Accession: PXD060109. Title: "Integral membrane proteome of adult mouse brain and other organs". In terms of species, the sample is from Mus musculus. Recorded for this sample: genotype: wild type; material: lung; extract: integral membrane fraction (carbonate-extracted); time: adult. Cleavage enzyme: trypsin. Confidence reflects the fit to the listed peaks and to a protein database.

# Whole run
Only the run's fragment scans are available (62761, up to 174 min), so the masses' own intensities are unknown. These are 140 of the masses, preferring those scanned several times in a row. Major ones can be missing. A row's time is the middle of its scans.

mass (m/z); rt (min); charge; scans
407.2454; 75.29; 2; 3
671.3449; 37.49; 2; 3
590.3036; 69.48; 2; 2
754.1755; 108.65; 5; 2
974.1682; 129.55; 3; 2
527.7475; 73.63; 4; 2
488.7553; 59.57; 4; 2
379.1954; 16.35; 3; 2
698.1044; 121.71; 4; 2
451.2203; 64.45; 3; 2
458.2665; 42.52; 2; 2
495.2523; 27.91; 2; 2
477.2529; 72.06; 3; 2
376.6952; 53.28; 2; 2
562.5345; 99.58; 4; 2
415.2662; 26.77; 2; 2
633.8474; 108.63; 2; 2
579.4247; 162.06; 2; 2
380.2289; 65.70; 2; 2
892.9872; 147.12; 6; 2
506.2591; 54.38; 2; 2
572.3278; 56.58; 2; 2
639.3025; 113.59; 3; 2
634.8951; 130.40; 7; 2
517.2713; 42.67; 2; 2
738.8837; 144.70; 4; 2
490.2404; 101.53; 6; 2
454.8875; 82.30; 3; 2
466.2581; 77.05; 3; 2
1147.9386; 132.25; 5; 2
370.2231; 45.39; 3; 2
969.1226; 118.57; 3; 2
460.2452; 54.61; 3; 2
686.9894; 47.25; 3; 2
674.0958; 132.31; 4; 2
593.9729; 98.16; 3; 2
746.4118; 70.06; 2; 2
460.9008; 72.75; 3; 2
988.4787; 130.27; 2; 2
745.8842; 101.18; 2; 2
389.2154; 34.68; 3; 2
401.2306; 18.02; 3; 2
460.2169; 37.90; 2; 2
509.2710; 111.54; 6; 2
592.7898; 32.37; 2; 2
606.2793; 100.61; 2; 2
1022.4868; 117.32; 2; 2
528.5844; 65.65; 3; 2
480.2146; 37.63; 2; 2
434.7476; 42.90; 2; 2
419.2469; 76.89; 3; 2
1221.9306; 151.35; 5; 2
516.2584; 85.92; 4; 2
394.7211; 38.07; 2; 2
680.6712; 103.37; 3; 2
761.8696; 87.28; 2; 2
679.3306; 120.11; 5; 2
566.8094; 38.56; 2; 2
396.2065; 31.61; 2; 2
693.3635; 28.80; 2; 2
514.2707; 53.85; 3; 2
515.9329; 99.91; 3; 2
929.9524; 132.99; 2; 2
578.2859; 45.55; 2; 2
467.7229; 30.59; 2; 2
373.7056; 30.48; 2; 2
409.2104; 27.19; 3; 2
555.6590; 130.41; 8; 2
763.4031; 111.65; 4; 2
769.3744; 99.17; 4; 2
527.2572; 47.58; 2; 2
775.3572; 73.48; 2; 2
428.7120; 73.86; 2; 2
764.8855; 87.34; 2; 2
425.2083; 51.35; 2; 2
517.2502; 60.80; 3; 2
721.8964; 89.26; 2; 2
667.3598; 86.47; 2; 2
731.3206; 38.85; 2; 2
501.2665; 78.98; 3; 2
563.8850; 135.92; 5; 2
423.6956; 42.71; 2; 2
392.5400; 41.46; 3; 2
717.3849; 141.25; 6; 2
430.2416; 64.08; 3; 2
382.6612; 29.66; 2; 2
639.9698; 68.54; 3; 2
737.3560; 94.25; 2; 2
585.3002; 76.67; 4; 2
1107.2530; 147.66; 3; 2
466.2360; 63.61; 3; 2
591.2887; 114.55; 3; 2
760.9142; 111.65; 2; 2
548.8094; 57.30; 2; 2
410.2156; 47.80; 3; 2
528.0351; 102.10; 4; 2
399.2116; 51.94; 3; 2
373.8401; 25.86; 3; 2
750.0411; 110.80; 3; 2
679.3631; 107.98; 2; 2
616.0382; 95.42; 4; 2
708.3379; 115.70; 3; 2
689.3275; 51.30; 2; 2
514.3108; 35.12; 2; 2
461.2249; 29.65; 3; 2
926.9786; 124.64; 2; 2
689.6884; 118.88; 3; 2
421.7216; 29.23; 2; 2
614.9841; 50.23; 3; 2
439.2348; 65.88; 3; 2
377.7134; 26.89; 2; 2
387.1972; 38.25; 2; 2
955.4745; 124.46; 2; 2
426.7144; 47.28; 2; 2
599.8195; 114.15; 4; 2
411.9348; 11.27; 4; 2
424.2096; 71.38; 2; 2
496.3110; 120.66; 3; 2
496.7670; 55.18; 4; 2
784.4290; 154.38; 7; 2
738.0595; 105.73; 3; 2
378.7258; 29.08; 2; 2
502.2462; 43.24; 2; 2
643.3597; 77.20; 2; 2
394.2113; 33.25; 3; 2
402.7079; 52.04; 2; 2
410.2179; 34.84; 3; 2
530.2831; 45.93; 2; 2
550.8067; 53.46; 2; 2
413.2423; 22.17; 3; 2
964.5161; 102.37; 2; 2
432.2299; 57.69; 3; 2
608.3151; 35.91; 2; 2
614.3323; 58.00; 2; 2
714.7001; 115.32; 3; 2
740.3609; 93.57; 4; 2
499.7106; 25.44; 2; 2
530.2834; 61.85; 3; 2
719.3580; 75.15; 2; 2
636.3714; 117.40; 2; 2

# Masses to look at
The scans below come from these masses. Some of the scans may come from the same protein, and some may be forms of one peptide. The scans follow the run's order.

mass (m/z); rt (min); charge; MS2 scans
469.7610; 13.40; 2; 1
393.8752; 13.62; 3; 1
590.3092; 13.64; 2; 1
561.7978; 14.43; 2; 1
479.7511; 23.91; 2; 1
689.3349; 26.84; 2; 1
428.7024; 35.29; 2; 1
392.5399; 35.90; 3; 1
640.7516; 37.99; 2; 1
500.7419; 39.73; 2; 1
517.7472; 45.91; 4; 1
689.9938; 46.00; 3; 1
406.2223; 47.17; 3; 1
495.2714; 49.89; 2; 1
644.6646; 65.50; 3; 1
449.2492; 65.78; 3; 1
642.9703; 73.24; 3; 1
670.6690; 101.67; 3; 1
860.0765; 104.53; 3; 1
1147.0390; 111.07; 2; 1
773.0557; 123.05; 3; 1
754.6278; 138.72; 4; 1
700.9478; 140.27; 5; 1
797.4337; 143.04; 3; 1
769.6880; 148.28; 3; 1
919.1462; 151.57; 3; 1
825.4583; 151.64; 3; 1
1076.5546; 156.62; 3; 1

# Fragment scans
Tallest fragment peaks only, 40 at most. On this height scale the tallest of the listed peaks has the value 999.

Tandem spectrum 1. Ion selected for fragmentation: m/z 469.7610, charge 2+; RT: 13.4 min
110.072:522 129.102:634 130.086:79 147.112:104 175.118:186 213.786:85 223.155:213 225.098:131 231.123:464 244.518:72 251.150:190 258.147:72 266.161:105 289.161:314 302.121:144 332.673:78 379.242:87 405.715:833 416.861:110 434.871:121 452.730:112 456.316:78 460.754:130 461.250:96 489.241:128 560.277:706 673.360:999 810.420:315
Best match: KHLAAENR
ID confidence: 0.99
Peaks accounted for:
673.360	y(6)
405.715	y(7) 2+
560.277	y(5)
110.072	imm(H)
810.420	y(7)
289.161	y(2)
223.155	int(HL-CO)
251.150	int(HL)
175.118	y(1)
460.754	parent-H2O 2+
489.241	y(4)
266.161	b(2)
461.250	parent-NH3 2+
379.242	b(3)

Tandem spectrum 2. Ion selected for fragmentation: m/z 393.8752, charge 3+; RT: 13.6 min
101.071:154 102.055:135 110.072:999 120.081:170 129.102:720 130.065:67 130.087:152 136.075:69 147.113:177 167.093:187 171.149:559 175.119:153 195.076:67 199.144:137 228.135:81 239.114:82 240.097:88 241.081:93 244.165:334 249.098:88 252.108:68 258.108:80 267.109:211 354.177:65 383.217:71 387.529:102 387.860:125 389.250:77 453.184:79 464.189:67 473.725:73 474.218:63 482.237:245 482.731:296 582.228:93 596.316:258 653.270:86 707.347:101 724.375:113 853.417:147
Best match: VVQEQGTH[+57.0215]PK
ID confidence: 0.70
Peaks accounted for:
110.072	imm(H)
129.102	y(1)-H2O
171.149	a(2)
244.165	y(2)
482.731	y(8)-NH3 2+
596.316	y(5)
482.237	y(8)-H2O 2+
147.113	y(1)
101.071	imm(Q)
130.087	y(1)-NH3
853.417	y(7)
199.144	b(2)
102.055	imm(E)
724.375	y(6)
707.347	y(6)-NH3
240.097	int(QE-H2O)
228.135	int(VQ)
258.108	int(QE)
354.177	y(6)-NH3 2+

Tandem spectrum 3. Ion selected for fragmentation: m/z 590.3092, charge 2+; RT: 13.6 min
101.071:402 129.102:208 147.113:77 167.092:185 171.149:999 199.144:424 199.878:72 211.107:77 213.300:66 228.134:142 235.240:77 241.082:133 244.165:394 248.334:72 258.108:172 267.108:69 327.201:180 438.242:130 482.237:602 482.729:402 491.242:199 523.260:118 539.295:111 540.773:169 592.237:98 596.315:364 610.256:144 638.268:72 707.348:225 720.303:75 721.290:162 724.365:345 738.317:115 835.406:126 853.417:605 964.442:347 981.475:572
Best match: VVQEQGTH[+57.0215]PK
ID confidence: 0.75
Peaks accounted for:
171.149	a(2)
853.417	y(7)
482.237	y(8)-H2O 2+
981.475	y(8)
199.144	b(2)
482.729	y(8)-NH3 2+
101.071	imm(Q)
244.165	y(2)
596.315	y(5)
964.442	y(8)-NH3
724.365	y(6)
707.348	y(6)-NH3
129.102	y(1)-H2O
491.242	y(8) 2+
327.201	b(3)
258.108	int(QE)
540.773	y(9) 2+
228.134	int(VQ)
438.242	y(3)
835.406	y(7)-H2O
539.295	y(4)
147.113	y(1)

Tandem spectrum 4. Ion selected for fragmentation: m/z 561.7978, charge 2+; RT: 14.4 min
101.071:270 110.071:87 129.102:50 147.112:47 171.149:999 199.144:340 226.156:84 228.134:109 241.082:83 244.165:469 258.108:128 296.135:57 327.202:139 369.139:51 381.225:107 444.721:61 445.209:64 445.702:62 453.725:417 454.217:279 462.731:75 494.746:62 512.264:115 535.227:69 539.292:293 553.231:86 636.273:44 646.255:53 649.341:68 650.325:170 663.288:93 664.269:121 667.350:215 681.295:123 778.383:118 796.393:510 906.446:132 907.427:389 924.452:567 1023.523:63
Best match: VVQEQGTHPK
ID confidence: 0.99
Peaks accounted for:
171.149	a(2)
924.452	y(8)
796.393	y(7)
244.165	y(2)
453.725	y(8)-H2O 2+
907.427	y(8)-NH3
199.144	b(2)
539.292	y(5)
454.217	y(8)-NH3 2+
101.071	imm(Q)
667.350	y(6)
650.325	y(6)-NH3
327.202	b(3)
906.446	y(8)-H2O
258.108	int(QE)
778.383	y(7)-H2O
512.264	y(9) 2+
228.134	int(VQ)
381.225	y(3)
110.071	imm(H)
226.156	y(2)-H2O
462.731	y(8) 2+
649.341	y(6)-H2O
1023.523	y(9)
296.135	int(GTH)
129.102	y(1)-H2O
147.112	y(1)

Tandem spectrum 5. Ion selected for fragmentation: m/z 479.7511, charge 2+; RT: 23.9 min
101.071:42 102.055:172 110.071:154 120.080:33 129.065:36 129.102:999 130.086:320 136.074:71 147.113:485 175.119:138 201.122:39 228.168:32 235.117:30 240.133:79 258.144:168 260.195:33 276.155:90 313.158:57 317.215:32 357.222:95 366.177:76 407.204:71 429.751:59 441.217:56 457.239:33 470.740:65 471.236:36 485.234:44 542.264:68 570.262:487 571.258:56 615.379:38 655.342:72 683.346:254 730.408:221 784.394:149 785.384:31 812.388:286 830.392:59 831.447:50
Best match: [+27.9949]-QRQELEK
ID confidence: 0.90
Peaks accounted for:
129.102	y(1)-H2O
570.262	b(4)
147.113	y(1)
130.086	y(1)-NH3
812.388	b(6)
683.346	b(5)
102.055	imm(E)
258.144	y(2)-H2O
784.394	a(6)
276.155	y(2)
542.264	a(4)
470.740	parent-H2O 2+
313.158	b(2)
441.217	b(3)
101.071	imm(Q)
471.236	parent-NH3 2+
129.065	a(1)

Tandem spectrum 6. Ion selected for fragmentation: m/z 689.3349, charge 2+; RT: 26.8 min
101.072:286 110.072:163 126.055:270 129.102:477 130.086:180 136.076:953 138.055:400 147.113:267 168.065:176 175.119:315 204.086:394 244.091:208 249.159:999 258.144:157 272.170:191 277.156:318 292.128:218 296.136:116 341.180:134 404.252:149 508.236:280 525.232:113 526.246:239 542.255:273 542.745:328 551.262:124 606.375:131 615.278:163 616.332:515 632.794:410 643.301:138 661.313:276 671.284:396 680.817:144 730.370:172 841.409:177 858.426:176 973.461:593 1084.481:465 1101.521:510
Best match: LYQDQNPDKEK
ID confidence: 0.99
Peaks accounted for:
249.159	a(2)
136.076	imm(Y)
973.461	y(8)
616.332	y(5)
1101.521	y(9)
129.102	y(1)-H2O
1084.481	y(9)-NH3
632.794	y(10) 2+
542.745	y(9)-NH3 2+
277.156	b(2)
101.072	imm(Q)
542.255	y(9)-H2O 2+
147.113	y(1)
292.128	int(YQ)
244.091	int(QD)
130.086	y(1)-NH3
841.409	y(7)-NH3
858.426	y(7)
730.370	y(6)
258.144	y(2)-H2O
404.252	y(3)
680.817	parent-NH3 2+
341.180	int(PDK)
551.262	y(9) 2+

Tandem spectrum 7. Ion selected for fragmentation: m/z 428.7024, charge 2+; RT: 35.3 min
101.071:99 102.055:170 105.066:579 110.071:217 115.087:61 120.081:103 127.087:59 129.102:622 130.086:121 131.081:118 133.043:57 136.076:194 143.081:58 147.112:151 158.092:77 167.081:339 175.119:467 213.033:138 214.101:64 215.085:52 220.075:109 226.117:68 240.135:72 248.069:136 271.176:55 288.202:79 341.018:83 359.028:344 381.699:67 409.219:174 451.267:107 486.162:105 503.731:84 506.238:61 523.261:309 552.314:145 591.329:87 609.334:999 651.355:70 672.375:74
Best match: SC[+57.0215]GTYLR
ID confidence: 0.99
Peaks accounted for:
609.334	y(5)
175.119	y(1)
136.076	imm(Y)
552.314	y(4)
248.069	b(2)
220.075	a(2)
451.267	y(3)
591.329	y(5)-H2O
288.202	y(2)
158.092	y(1)-NH3
133.043	imm(C(cam))
271.176	y(2)-NH3

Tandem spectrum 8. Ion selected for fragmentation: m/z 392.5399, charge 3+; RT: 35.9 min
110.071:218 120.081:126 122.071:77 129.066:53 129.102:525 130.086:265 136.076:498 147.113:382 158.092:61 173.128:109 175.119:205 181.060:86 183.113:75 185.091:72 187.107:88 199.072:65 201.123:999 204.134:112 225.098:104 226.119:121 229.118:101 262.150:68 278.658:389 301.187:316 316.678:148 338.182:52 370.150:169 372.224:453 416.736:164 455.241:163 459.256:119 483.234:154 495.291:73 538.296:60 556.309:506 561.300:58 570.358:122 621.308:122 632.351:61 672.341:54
Best match: EDVSLHGYKK
ID confidence: 0.90
Peaks accounted for:
129.102	y(1)-H2O
136.076	imm(Y)
147.113	y(1)
130.086	y(1)-NH3
110.071	imm(H)
416.736	y(7) 2+
316.678	y(5) 2+
495.291	y(4)
632.351	y(5)
338.182	int(SLH)

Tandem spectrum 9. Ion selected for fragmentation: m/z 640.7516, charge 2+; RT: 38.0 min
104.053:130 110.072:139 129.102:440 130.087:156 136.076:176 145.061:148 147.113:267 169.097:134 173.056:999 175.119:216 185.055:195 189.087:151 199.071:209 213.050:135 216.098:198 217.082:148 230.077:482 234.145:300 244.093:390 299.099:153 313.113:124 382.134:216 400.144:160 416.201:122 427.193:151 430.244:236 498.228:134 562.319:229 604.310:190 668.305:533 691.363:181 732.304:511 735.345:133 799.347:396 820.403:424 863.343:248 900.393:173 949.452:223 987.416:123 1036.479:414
Best match: DNSTMGYM[+15.9949]M[+15.9949]AK
ID confidence: 0.90
Peaks accounted for:
668.305	y(6)-CH4SO
732.304	y(6)
230.077	b(2)
129.102	y(1)-H2O
799.347	y(7)-CH4SO
147.113	y(1)
863.343	y(7)
136.076	imm(Y)
900.393	y(8)-CH4SO
400.144	b(4)-H2O
130.087	y(1)-NH3
299.099	b(3)-H2O
213.050	b(2)-NH3
104.053	imm(M)
Probably co-isolated: DGASEEETNLSK, charge 2, m/z 640.29; its peaks: b(2) 173.056, y(2) 234.145, b(3) 244.093, y(5) 562.319, y(6) 691.363, y(7) 820.403, y(8) 949.452, y(9) 1036.479

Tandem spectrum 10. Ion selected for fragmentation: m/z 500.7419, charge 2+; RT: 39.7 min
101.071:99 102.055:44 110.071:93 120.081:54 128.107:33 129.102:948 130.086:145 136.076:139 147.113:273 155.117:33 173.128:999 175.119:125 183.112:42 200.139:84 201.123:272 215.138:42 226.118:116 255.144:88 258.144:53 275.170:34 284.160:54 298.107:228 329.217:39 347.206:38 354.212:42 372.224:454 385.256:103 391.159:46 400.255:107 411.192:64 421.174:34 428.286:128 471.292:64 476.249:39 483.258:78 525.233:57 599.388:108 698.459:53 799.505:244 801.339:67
Best match: AKFENLC[+47.9847]K
ID confidence: 0.90
Peaks accounted for:
129.102	y(1)-H2O
147.113	y(1)
298.107	y(2)
130.086	y(1)-NH3
200.139	b(2)
801.339	y(6)
411.192	y(3)
525.233	y(4)
120.081	imm(F)
102.055	imm(E)
183.112	b(2)-NH3
476.249	b(4)
347.206	b(3)

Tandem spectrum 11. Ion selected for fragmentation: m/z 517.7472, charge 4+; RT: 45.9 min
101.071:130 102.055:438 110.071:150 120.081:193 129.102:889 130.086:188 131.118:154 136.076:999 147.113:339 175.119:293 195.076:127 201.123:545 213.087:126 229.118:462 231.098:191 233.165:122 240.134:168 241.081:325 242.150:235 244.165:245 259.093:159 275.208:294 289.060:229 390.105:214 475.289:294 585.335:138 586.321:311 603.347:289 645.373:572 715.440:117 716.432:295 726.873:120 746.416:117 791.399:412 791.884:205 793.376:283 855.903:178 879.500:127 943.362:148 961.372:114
Best match: VEEEEERC[+57.0215]QYLQAEKK
ID confidence: 0.99
Peaks accounted for:
136.076	imm(Y)
129.102	y(1)-H2O
201.123	a(2)
229.118	b(2)
102.055	imm(E)
791.399	y(12) 2+
147.113	y(1)
241.081	int(EE-H2O)
586.321	y(5)-NH3
716.432	y(6)
475.289	y(4)
275.208	y(2)
603.347	y(5)
242.150	int(LQ)
231.098	int(EE-CO)
130.086	y(1)-NH3
855.903	y(13) 2+
259.093	int(EE)
585.335	y(5)-H2O
101.071	imm(Q)
879.500	y(7)
726.873	y(11) 2+

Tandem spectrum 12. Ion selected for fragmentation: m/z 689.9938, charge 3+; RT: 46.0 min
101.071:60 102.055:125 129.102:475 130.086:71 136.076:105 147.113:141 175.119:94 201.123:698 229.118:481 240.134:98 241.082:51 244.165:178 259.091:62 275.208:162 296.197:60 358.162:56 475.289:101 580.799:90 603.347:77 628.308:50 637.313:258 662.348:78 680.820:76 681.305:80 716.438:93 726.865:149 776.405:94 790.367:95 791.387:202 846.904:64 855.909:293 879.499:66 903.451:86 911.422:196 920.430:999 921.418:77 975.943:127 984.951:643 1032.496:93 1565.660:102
Same neutral mass as scan 11, in a different charge state and at about the same time. Shared peaks include that scan's y(2), y(4), y(5), y(6), y(7), y(11) 2+, y(12) 2+ and y(13) 2+.
Best match: VEEEEERC[+57.0215]QYLQAEKK
ID confidence: 0.99
Peaks accounted for:
920.430	y(14) 2+
201.123	a(2)
984.951	y(15) 2+
229.118	b(2)
129.102	y(1)-H2O
855.909	y(13) 2+
791.387	y(12) 2+
911.422	y(14)-H2O 2+
275.208	y(2)
726.865	y(11) 2+
147.113	y(1)
975.943	y(15)-H2O 2+
102.055	imm(E)
136.076	imm(Y)
475.289	y(4)
716.438	y(6)
662.348	y(10) 2+
603.347	y(5)
130.086	y(1)-NH3
879.499	y(7)
846.904	y(13)-H2O 2+
259.091	int(EE)
101.071	imm(Q)
358.162	b(3)
241.082	int(EE-H2O)

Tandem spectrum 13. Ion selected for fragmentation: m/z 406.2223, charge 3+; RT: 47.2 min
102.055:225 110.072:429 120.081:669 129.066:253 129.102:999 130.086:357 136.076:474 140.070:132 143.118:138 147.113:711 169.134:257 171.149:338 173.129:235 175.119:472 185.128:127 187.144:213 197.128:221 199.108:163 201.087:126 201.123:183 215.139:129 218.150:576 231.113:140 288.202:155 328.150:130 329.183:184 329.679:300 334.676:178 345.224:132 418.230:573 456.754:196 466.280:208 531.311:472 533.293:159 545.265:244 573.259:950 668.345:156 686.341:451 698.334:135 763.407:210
Best match: ASREEILAQ[+0.9840]AK
ID confidence: 0.98
Peaks accounted for:
129.102	y(1)-H2O
573.259	b(5)
147.113	y(1)
218.150	y(2)
418.230	y(4)
531.311	y(5)
686.341	b(6)
130.086	y(1)-NH3
545.265	a(5)
102.055	imm(E)
329.183	y(3)-H2O
201.123	y(2)-NH3
334.676	b(6)-H2O 2+
668.345	b(6)-H2O

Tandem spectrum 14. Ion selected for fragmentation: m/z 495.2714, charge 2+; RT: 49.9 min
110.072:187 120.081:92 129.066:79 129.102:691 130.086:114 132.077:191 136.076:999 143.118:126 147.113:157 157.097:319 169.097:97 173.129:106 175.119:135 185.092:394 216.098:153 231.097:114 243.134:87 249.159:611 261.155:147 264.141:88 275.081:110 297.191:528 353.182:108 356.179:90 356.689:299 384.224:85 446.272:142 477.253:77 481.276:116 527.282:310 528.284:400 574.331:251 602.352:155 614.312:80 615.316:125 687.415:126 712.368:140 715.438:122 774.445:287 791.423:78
Best match: TNSLQTLGR
ID confidence: 0.90
Peaks accounted for:
774.445	y(7)
574.331	y(5)
216.098	b(2)
446.272	y(4)
175.119	y(1)
687.415	y(6)

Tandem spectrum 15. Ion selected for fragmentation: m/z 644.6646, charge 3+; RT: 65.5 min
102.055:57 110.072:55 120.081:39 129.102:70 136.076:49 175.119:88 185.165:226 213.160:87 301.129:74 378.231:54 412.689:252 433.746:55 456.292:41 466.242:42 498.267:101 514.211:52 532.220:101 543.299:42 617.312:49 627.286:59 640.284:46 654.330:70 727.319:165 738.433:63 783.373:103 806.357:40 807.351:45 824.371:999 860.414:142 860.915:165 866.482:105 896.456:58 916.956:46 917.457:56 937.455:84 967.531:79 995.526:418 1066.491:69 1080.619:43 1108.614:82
Best match: not identified

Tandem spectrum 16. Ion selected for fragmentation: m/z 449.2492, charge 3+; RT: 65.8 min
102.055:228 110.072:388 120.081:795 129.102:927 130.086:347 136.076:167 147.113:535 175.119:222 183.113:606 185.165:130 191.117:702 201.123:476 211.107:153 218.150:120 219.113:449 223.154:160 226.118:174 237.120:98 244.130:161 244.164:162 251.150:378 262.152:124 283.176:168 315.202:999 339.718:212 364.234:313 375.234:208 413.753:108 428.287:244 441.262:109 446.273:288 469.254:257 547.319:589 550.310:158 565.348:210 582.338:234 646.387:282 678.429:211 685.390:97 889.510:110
Best match: EVEVDKVTALSR
ID confidence: 0.99
Peaks accounted for:
547.319	y(5)
201.123	a(2)
446.273	y(4)
646.387	y(6)
102.055	a(1)
175.119	y(1)
375.234	y(3)
550.310	y(10)-H2O 2+
211.107	b(2)-H2O
262.152	y(2)
889.510	y(8)
Probably co-isolated: AFLHIPAK, charge 2, m/z 448.77; its peaks: y(1) 147.113, y(2) 218.150, b(2) 219.113, y(3) 315.202, y(4) 428.287, b(4) 469.254, y(5) 565.348, b(5) 582.338, y(6) 678.429

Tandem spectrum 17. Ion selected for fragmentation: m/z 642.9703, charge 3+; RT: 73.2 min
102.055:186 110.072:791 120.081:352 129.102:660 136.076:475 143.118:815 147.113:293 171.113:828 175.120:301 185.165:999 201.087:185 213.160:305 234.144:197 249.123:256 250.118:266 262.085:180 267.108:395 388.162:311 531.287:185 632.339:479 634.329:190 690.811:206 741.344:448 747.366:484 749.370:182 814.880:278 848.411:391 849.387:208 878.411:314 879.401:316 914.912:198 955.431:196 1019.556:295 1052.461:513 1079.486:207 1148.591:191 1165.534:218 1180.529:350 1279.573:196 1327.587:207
Best match: VIYSHFTC[+57.0215]ATDTENIR
ID confidence: 0.90
Peaks accounted for:
185.165	a(2)
110.072	imm(H)
747.366	y(6)
632.339	y(5)
136.076	imm(Y)
848.411	y(7)
120.081	imm(F)
1180.529	b(10)
388.162	int(YSH)
213.160	b(2)
175.120	y(1)
1079.486	b(9)
1327.587	y(11)
102.055	imm(E)
531.287	y(4)

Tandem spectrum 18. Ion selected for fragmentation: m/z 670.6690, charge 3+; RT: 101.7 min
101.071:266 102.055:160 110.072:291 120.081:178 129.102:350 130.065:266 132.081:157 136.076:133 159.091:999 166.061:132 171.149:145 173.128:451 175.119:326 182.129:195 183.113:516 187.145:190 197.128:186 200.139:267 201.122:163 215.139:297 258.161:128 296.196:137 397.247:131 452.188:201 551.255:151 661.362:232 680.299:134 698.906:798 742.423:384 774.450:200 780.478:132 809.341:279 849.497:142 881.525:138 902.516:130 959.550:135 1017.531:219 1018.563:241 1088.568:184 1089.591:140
Best match: [+27.9949]-HSQAVEELADQLEQTKR
ID confidence: 0.80
Peaks accounted for:
175.119	y(1)
110.072	imm(H)
809.341	b(7)
101.071	imm(Q)
661.362	y(5)
1017.531	y(8)
452.188	b(4)
774.450	y(6)
1088.568	y(9)
102.055	imm(E)
551.255	b(5)
680.299	b(6)
166.061	b(1)

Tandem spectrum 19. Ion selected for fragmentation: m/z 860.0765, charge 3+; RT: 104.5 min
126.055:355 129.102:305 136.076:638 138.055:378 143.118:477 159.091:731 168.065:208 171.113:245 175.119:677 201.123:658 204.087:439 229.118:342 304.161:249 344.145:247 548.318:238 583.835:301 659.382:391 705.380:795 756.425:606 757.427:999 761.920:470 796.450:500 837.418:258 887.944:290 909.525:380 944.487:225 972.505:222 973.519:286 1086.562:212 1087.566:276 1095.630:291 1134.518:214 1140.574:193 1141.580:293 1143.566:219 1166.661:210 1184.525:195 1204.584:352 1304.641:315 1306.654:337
Best match: VEDM[+15.9949]AELTC[+47.9847]LNEASVLHNLKER
ID confidence: 0.90
Peaks accounted for:
705.380	y(12) 2+
175.119	y(1)
201.123	a(2)
796.450	y(6)
761.920	y(13) 2+
659.382	y(5)
909.525	y(7)
229.118	b(2)
583.835	y(10) 2+
1095.630	y(9)
887.944	y(15) 2+
837.418	y(14) 2+
304.161	y(2)
344.145	b(3)
548.318	y(9) 2+
944.487	y(16) 2+
1166.661	y(10)

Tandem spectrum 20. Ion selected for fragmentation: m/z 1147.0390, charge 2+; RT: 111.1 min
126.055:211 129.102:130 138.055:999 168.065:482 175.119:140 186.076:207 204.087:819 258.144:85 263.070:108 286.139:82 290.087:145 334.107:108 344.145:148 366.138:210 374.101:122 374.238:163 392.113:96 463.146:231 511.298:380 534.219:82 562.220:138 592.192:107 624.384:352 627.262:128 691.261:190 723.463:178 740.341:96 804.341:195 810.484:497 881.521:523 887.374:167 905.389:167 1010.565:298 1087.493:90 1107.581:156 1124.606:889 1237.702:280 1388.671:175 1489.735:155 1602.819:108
Compared with scan 19, the neutral mass is about 285.14 Da lighter. Shared peaks include that scan's b(3). Shifted by that mass: scan 19's y(5) to 374.238 (y(3) here), y(6) to 511.298 (y(4) here), y(7) to 624.384 (y(5) here), y(9) to 810.484 (y(7) here), y(10) to 881.521 (y(8) here).
Best match: VEDM[+15.9949]AELTC[+47.9847]LNEASVLHNLK
ID confidence: 0.90
Peaks accounted for:
1124.606	y(10)
881.521	y(8)
810.484	y(7)
511.298	y(4)
624.384	y(5)
1010.565	y(9)
1237.702	y(11)
463.146	int(EDM[+15.9949]A)
804.341	b(7)
691.261	b(6)
1388.671	y(12)
905.389	b(8)
887.374	b(8)-H2O
374.238	y(3)
1107.581	y(10)-NH3
1489.735	y(13)
344.145	b(3)
562.220	b(5)
129.102	y(1)-H2O
627.262	b(6)-CH4SO
374.101	int(EDM[+15.9949]-H2O)
334.107	int(DM[+15.9949]A)
1602.819	y(14)
263.070	int(DM[+15.9949])
740.341	b(7)-CH4SO
392.113	int(EDM[+15.9949])
258.144	int(ASV)

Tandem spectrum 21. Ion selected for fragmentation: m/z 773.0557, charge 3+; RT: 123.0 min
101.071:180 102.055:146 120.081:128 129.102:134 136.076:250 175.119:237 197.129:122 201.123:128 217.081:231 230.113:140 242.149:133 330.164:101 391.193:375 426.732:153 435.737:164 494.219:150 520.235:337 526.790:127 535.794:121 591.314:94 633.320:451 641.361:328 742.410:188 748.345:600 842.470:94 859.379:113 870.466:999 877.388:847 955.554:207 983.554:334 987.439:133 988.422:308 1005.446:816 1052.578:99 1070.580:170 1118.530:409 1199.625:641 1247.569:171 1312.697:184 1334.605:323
Best match: IRELETQISELQEDLESER
ID confidence: 0.99
Peaks accounted for:
870.466	b(7)
877.388	y(7)
1005.446	y(8)
1199.625	b(10)
748.345	y(6)
633.320	y(5)
1118.530	y(9)
391.193	y(3)
520.235	y(4)
983.554	b(8)
641.361	b(5)
1334.605	y(11)
988.422	y(8)-NH3
175.119	y(1)
217.081	int(SE)
955.554	a(8)
742.410	b(6)
1312.697	b(11)
101.071	imm(Q)
1247.569	y(10)
1070.580	b(9)
435.737	b(7) 2+
426.732	b(7)-H2O 2+
494.219	y(8)-H2O 2+
102.055	imm(E)
230.113	int(TQ)
987.439	y(8)-H2O
242.149	int(QI)
201.123	int(IS)
526.790	b(9)-H2O 2+
535.794	b(9) 2+
859.379	y(7)-H2O
330.164	int(ISE)
1052.578	b(9)-H2O
842.470	a(7)
591.314	b(10)-H2O 2+

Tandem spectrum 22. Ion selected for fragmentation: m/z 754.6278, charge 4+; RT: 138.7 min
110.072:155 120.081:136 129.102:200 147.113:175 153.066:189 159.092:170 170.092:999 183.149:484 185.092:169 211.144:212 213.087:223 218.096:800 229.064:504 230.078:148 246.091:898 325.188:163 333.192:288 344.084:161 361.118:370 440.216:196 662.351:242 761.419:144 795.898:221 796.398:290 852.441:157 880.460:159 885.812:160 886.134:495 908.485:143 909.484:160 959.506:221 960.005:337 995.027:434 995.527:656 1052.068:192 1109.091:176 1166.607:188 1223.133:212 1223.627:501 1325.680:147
Best match: NMDPLNDNIATLLHQSSDKFVSELWK
ID confidence: 0.99
Peaks accounted for:
246.091	b(2)
218.096	a(2)
995.527	y(17) 2+ iso1
229.064	b(2)-NH3
1223.627	y(21) 2+ iso1
183.149	int(PL-CO)
995.027	y(17) 2+
361.118	b(3)
960.005	y(16) 2+ iso1
796.398	y(13) 2+ iso1
333.192	y(2)
662.351	y(5)
213.087	int(DP)
959.506	y(16) 2+
795.898	y(13) 2+
211.144	int(PL)
1223.133	y(21) 2+
129.102	y(1)-H2O
440.216	int(DPLN)
147.113	y(1)
159.092	imm(W)
185.092	int(DP-CO)
325.188	int(PLN)
909.484	y(7) iso1
852.441	y(14) 2+
110.072	imm(H)
230.078	int(ND)
1325.680	y(11)
761.419	y(6)
908.485	y(7)
120.081	imm(F)

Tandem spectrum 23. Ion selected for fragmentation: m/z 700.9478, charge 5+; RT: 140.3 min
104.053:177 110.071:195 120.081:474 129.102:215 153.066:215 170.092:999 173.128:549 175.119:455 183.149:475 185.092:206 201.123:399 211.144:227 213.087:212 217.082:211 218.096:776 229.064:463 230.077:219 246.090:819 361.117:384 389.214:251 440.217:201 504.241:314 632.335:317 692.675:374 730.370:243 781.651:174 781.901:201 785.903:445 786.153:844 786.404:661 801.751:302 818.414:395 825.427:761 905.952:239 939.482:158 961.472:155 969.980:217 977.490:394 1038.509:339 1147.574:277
Against scan 22, the neutral mass is about 485.22 Da heavier. Shared peaks include scan 22's b(2) and b(3). Moved by the same mass, divided by the ion's charge: that scan's y(1) to 632.335 (y(5) here), y(2) to 818.414 (y(6) here), y(5) to 1147.574 (y(9) here), y(13) 2+ to 1038.509 (y(17) 2+ here).
Best match: NMDPLNDNIATLLHQSSDKFVSELWKDVDR
ID confidence: 0.99
Peaks accounted for:
246.090	b(2)
218.096	a(2)
825.427	y(21) 3+
183.149	int(PL-CO)
120.081	imm(F)
229.064	b(2)-NH3
175.119	y(1)
818.414	y(6)
977.490	y(25) 3+
361.117	b(3)
692.675	y(17) 3+
1038.509	y(17) 2+
632.335	y(5)
504.241	y(4)
801.751	y(20) 3+
1147.574	y(9)
389.214	y(3)
730.370	y(18) 3+
905.952	y(15) 2+
211.144	int(PL)
230.077	int(ND)
969.980	y(16) 2+
213.087	int(DP)
217.082	int(SE)
185.092	int(DP-CO)
440.217	int(DPLN)
110.071	imm(H)
104.053	imm(M)
939.482	y(24) 3+
961.472	y(16)-NH3 2+

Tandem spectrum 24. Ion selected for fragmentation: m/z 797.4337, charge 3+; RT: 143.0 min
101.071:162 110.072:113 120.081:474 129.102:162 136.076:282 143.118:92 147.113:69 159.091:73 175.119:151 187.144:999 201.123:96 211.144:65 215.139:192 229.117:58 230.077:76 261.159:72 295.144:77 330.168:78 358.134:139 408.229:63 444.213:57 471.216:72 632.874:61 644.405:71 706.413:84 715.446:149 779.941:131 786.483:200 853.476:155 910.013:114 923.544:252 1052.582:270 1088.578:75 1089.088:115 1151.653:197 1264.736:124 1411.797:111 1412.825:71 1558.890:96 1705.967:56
Best match: TIDNQLFFFLVEHAASGIVLR
ID confidence: 0.99
Peaks accounted for:
187.144	a(2)
120.081	imm(F)
1052.582	y(10)
923.544	y(9)
786.483	y(8)
1151.653	y(11)
215.139	b(2)
101.071	imm(Q)
853.476	y(15) 2+
175.119	y(1)
715.446	y(7)
358.134	int(DNQ)
779.941	y(14) 2+
1264.736	y(12)
1089.088	y(19) 2+ iso1
910.013	y(16) 2+
110.072	imm(H)
1411.797	y(13)
1558.890	y(14)
201.123	int(ID-CO)
706.413	y(13) 2+
330.168	b(3)
295.144	int(FF)
230.077	int(DN)
1088.578	y(19) 2+
261.159	int(LF)
471.216	int(IDNQ)
644.405	y(6)
408.229	int(LFF)
632.874	y(12) 2+
229.117	int(ID)
444.213	b(4)
1705.967	y(15)

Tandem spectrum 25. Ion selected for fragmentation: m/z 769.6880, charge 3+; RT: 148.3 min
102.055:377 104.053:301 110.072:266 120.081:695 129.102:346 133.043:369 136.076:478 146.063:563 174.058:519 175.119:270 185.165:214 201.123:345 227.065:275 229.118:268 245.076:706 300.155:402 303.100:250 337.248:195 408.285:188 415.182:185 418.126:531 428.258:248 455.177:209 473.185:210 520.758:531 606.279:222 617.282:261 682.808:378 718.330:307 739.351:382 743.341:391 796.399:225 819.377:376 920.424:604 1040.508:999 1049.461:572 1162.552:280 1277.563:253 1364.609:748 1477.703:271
Best match: [+42.0106]-MEDLDALLSDLETTTSHMSR
ID confidence: 0.99
Peaks accounted for:
1364.609	y(12)
245.076	int(ED)
920.424	y(8)
1049.461	y(9)
146.063	a(1)
418.126	b(3)
174.058	b(1)
300.155	int(LDA)
739.351	y(13) 2+
682.808	y(12) 2+
102.055	imm(E)
819.377	y(7)
201.123	int(LS)
718.330	y(6)
104.053	imm(M)
1162.552	y(10)
227.065	int(ED-H2O)
1477.703	y(13)
175.119	y(1)
229.118	int(DL)
110.072	imm(H)
617.282	y(5)
303.100	b(2)
473.185	int(EDLD)
415.182	int(DLDA)

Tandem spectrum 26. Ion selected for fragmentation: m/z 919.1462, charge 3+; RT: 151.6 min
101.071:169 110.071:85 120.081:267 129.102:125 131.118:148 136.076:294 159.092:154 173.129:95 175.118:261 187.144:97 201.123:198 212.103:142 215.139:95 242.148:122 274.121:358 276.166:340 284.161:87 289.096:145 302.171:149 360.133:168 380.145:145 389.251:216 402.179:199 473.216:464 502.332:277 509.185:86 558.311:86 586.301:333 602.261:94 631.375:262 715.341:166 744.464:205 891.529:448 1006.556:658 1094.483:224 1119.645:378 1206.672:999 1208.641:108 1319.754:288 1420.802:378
Best match: IC[+57.0215]QAIETYDLQTLSLDFLELLTR
ID confidence: 0.99
Peaks accounted for:
1206.672	y(10)
1006.556	y(8)
473.216	b(4)
891.529	y(7)
1420.802	y(12)
1119.645	y(9)
274.121	b(2)
276.166	y(2)
586.301	b(5)
136.076	imm(Y)
1319.754	y(11)
502.332	y(4)
120.081	imm(F)
631.375	y(5)
175.118	y(1)
1094.483	b(9)
389.251	y(3)
744.464	y(6)
402.179	b(3)
201.123	int(LS)
101.071	imm(Q)
360.133	int(C[+57.0215]QA)
715.341	b(6)
302.171	int(TLS)
380.145	int(TYD)
289.096	int(C[+57.0215]Q)
242.148	int(LQ)
187.144	int(TL-CO)
173.129	int(LS-CO)
215.139	int(TL)
284.161	int(TLS-H2O)
509.185	int(ETYD)

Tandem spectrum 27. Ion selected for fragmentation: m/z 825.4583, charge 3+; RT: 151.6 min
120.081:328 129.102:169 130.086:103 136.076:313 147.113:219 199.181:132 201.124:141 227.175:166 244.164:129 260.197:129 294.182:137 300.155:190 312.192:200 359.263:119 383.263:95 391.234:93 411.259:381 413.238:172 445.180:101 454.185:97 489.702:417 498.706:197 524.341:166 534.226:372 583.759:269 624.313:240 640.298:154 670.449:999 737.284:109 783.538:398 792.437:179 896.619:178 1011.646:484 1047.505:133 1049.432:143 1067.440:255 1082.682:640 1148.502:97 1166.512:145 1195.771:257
Best match: FDC[+57.0215]NSISTAAVLLADILPTLVIK
ID confidence: 0.99
Peaks accounted for:
670.449	y(6)
1082.682	y(10)
1011.646	y(9)
783.538	y(7)
411.259	int(PTLV)
120.081	imm(F)
1195.771	y(11)
1067.440	b(10)
147.113	y(1)
312.192	int(LPT)
300.155	int(LAD)
896.619	y(8)
413.238	int(LLAD)
129.102	y(1)-H2O
524.341	int(PTLVI)
227.175	int(LL)
1166.512	b(11)
1049.432	b(10)-H2O
201.124	int(SI)
294.182	int(LPT-H2O)
199.181	int(LL-CO)
260.197	y(2)
359.263	y(3)
737.284	b(6)
130.086	y(1)-NH3
1148.502	b(11)-H2O
383.263	y(7)-H2O 2+

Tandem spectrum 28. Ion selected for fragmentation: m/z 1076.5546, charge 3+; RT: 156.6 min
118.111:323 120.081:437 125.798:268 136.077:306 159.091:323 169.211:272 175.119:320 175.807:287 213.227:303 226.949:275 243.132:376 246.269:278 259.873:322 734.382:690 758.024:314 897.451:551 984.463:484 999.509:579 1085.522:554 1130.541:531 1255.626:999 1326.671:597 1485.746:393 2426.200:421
Best match: not identified

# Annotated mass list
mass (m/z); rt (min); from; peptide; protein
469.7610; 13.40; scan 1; KHLAAENR; Myh9
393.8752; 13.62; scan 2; VVQEQGTH[+57.0215]PK (uncertain); Myh9, if the peptide is right
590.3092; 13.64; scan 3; VVQEQGTH[+57.0215]PK (uncertain); Myh9, if the peptide is right
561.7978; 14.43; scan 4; VVQEQGTHPK; Myh9
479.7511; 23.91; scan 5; [+27.9949]-QRQELEK; Myh9 (or a close relative)
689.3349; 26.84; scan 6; LYQDQNPDKEK; Gna14
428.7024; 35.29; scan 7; SC[+57.0215]GTYLR; Cd79a
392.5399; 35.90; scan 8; EDVSLHGYKK; Twf1
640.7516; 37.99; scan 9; DNSTMGYM[+15.9949]M[+15.9949]AK; Hsp90ab1
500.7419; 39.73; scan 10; AKFENLC[+47.9847]K; Hsp90ab1
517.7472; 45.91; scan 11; VEEEEERC[+57.0215]QYLQAEKK; Myh9
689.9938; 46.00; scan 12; VEEEEERC[+57.0215]QYLQAEKK; Myh9
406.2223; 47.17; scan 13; ASREEILAQ[+0.9840]AK; Myh9
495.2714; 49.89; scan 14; TNSLQTLGR; Cd180
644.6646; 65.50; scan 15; unknown; -
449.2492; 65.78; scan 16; EVEVDKVTALSR; Gna14
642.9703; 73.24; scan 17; VIYSHFTC[+57.0215]ATDTENIR; Gna14
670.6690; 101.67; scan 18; [+27.9949]-HSQAVEELADQLEQTKR (uncertain); Myh9, if the peptide is right
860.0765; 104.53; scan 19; VEDM[+15.9949]AELTC[+47.9847]LNEASVLHNLKER; Myh9
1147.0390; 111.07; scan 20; VEDM[+15.9949]AELTC[+47.9847]LNEASVLHNLK; Myh9 (or a close relative)
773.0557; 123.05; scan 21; IRELETQISELQEDLESER; Myh9
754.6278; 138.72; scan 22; NMDPLNDNIATLLHQSSDKFVSELWK; Myh9
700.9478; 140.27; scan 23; NMDPLNDNIATLLHQSSDKFVSELWKDVDR; Myh9
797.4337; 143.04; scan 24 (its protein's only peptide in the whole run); TIDNQLFFFLVEHAASGIVLR; Itgb7 (rests on one peptide)
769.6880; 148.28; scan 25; [+42.0106]-MEDLDALLSDLETTTSHMSR; Tgfb1i1
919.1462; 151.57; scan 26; IC[+57.0215]QAIETYDLQTLSLDFLELLTR; Fmnl1
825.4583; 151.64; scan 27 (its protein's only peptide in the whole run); FDC[+57.0215]NSISTAAVLLADILPTLVIK; Cln3 (rests on one peptide)
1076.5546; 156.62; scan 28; unknown; -

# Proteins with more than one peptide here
- Scans 1, 4, 5, 11, 12, 13, 19, 20, 21, 22 and 23: 10 peptides of Myosin-9 (Myh9, Q8VDD5). These scans cover residues 83-104, 546-555, 588-617, 860-867, 924-939, 1042-1048, 1106-1124 and 1659-1669 of its 1960 residues. 2 of the peptides could also come from a close relative. Scans 2, 3 and 18 may belong here too.
- Scans 6, 16 and 17: 3 peptides of Guanine nucleotide-binding protein subunit alpha-14 (Gna14, P30677). These scans cover residues 111-122 and 308-334 of its 355 residues.
- Scans 9 and 10: 2 peptides of Heat shock protein HSP 90-beta (Hsp90ab1, P11499). These scans cover residues 558-565 and 613-623 of its 724 residues.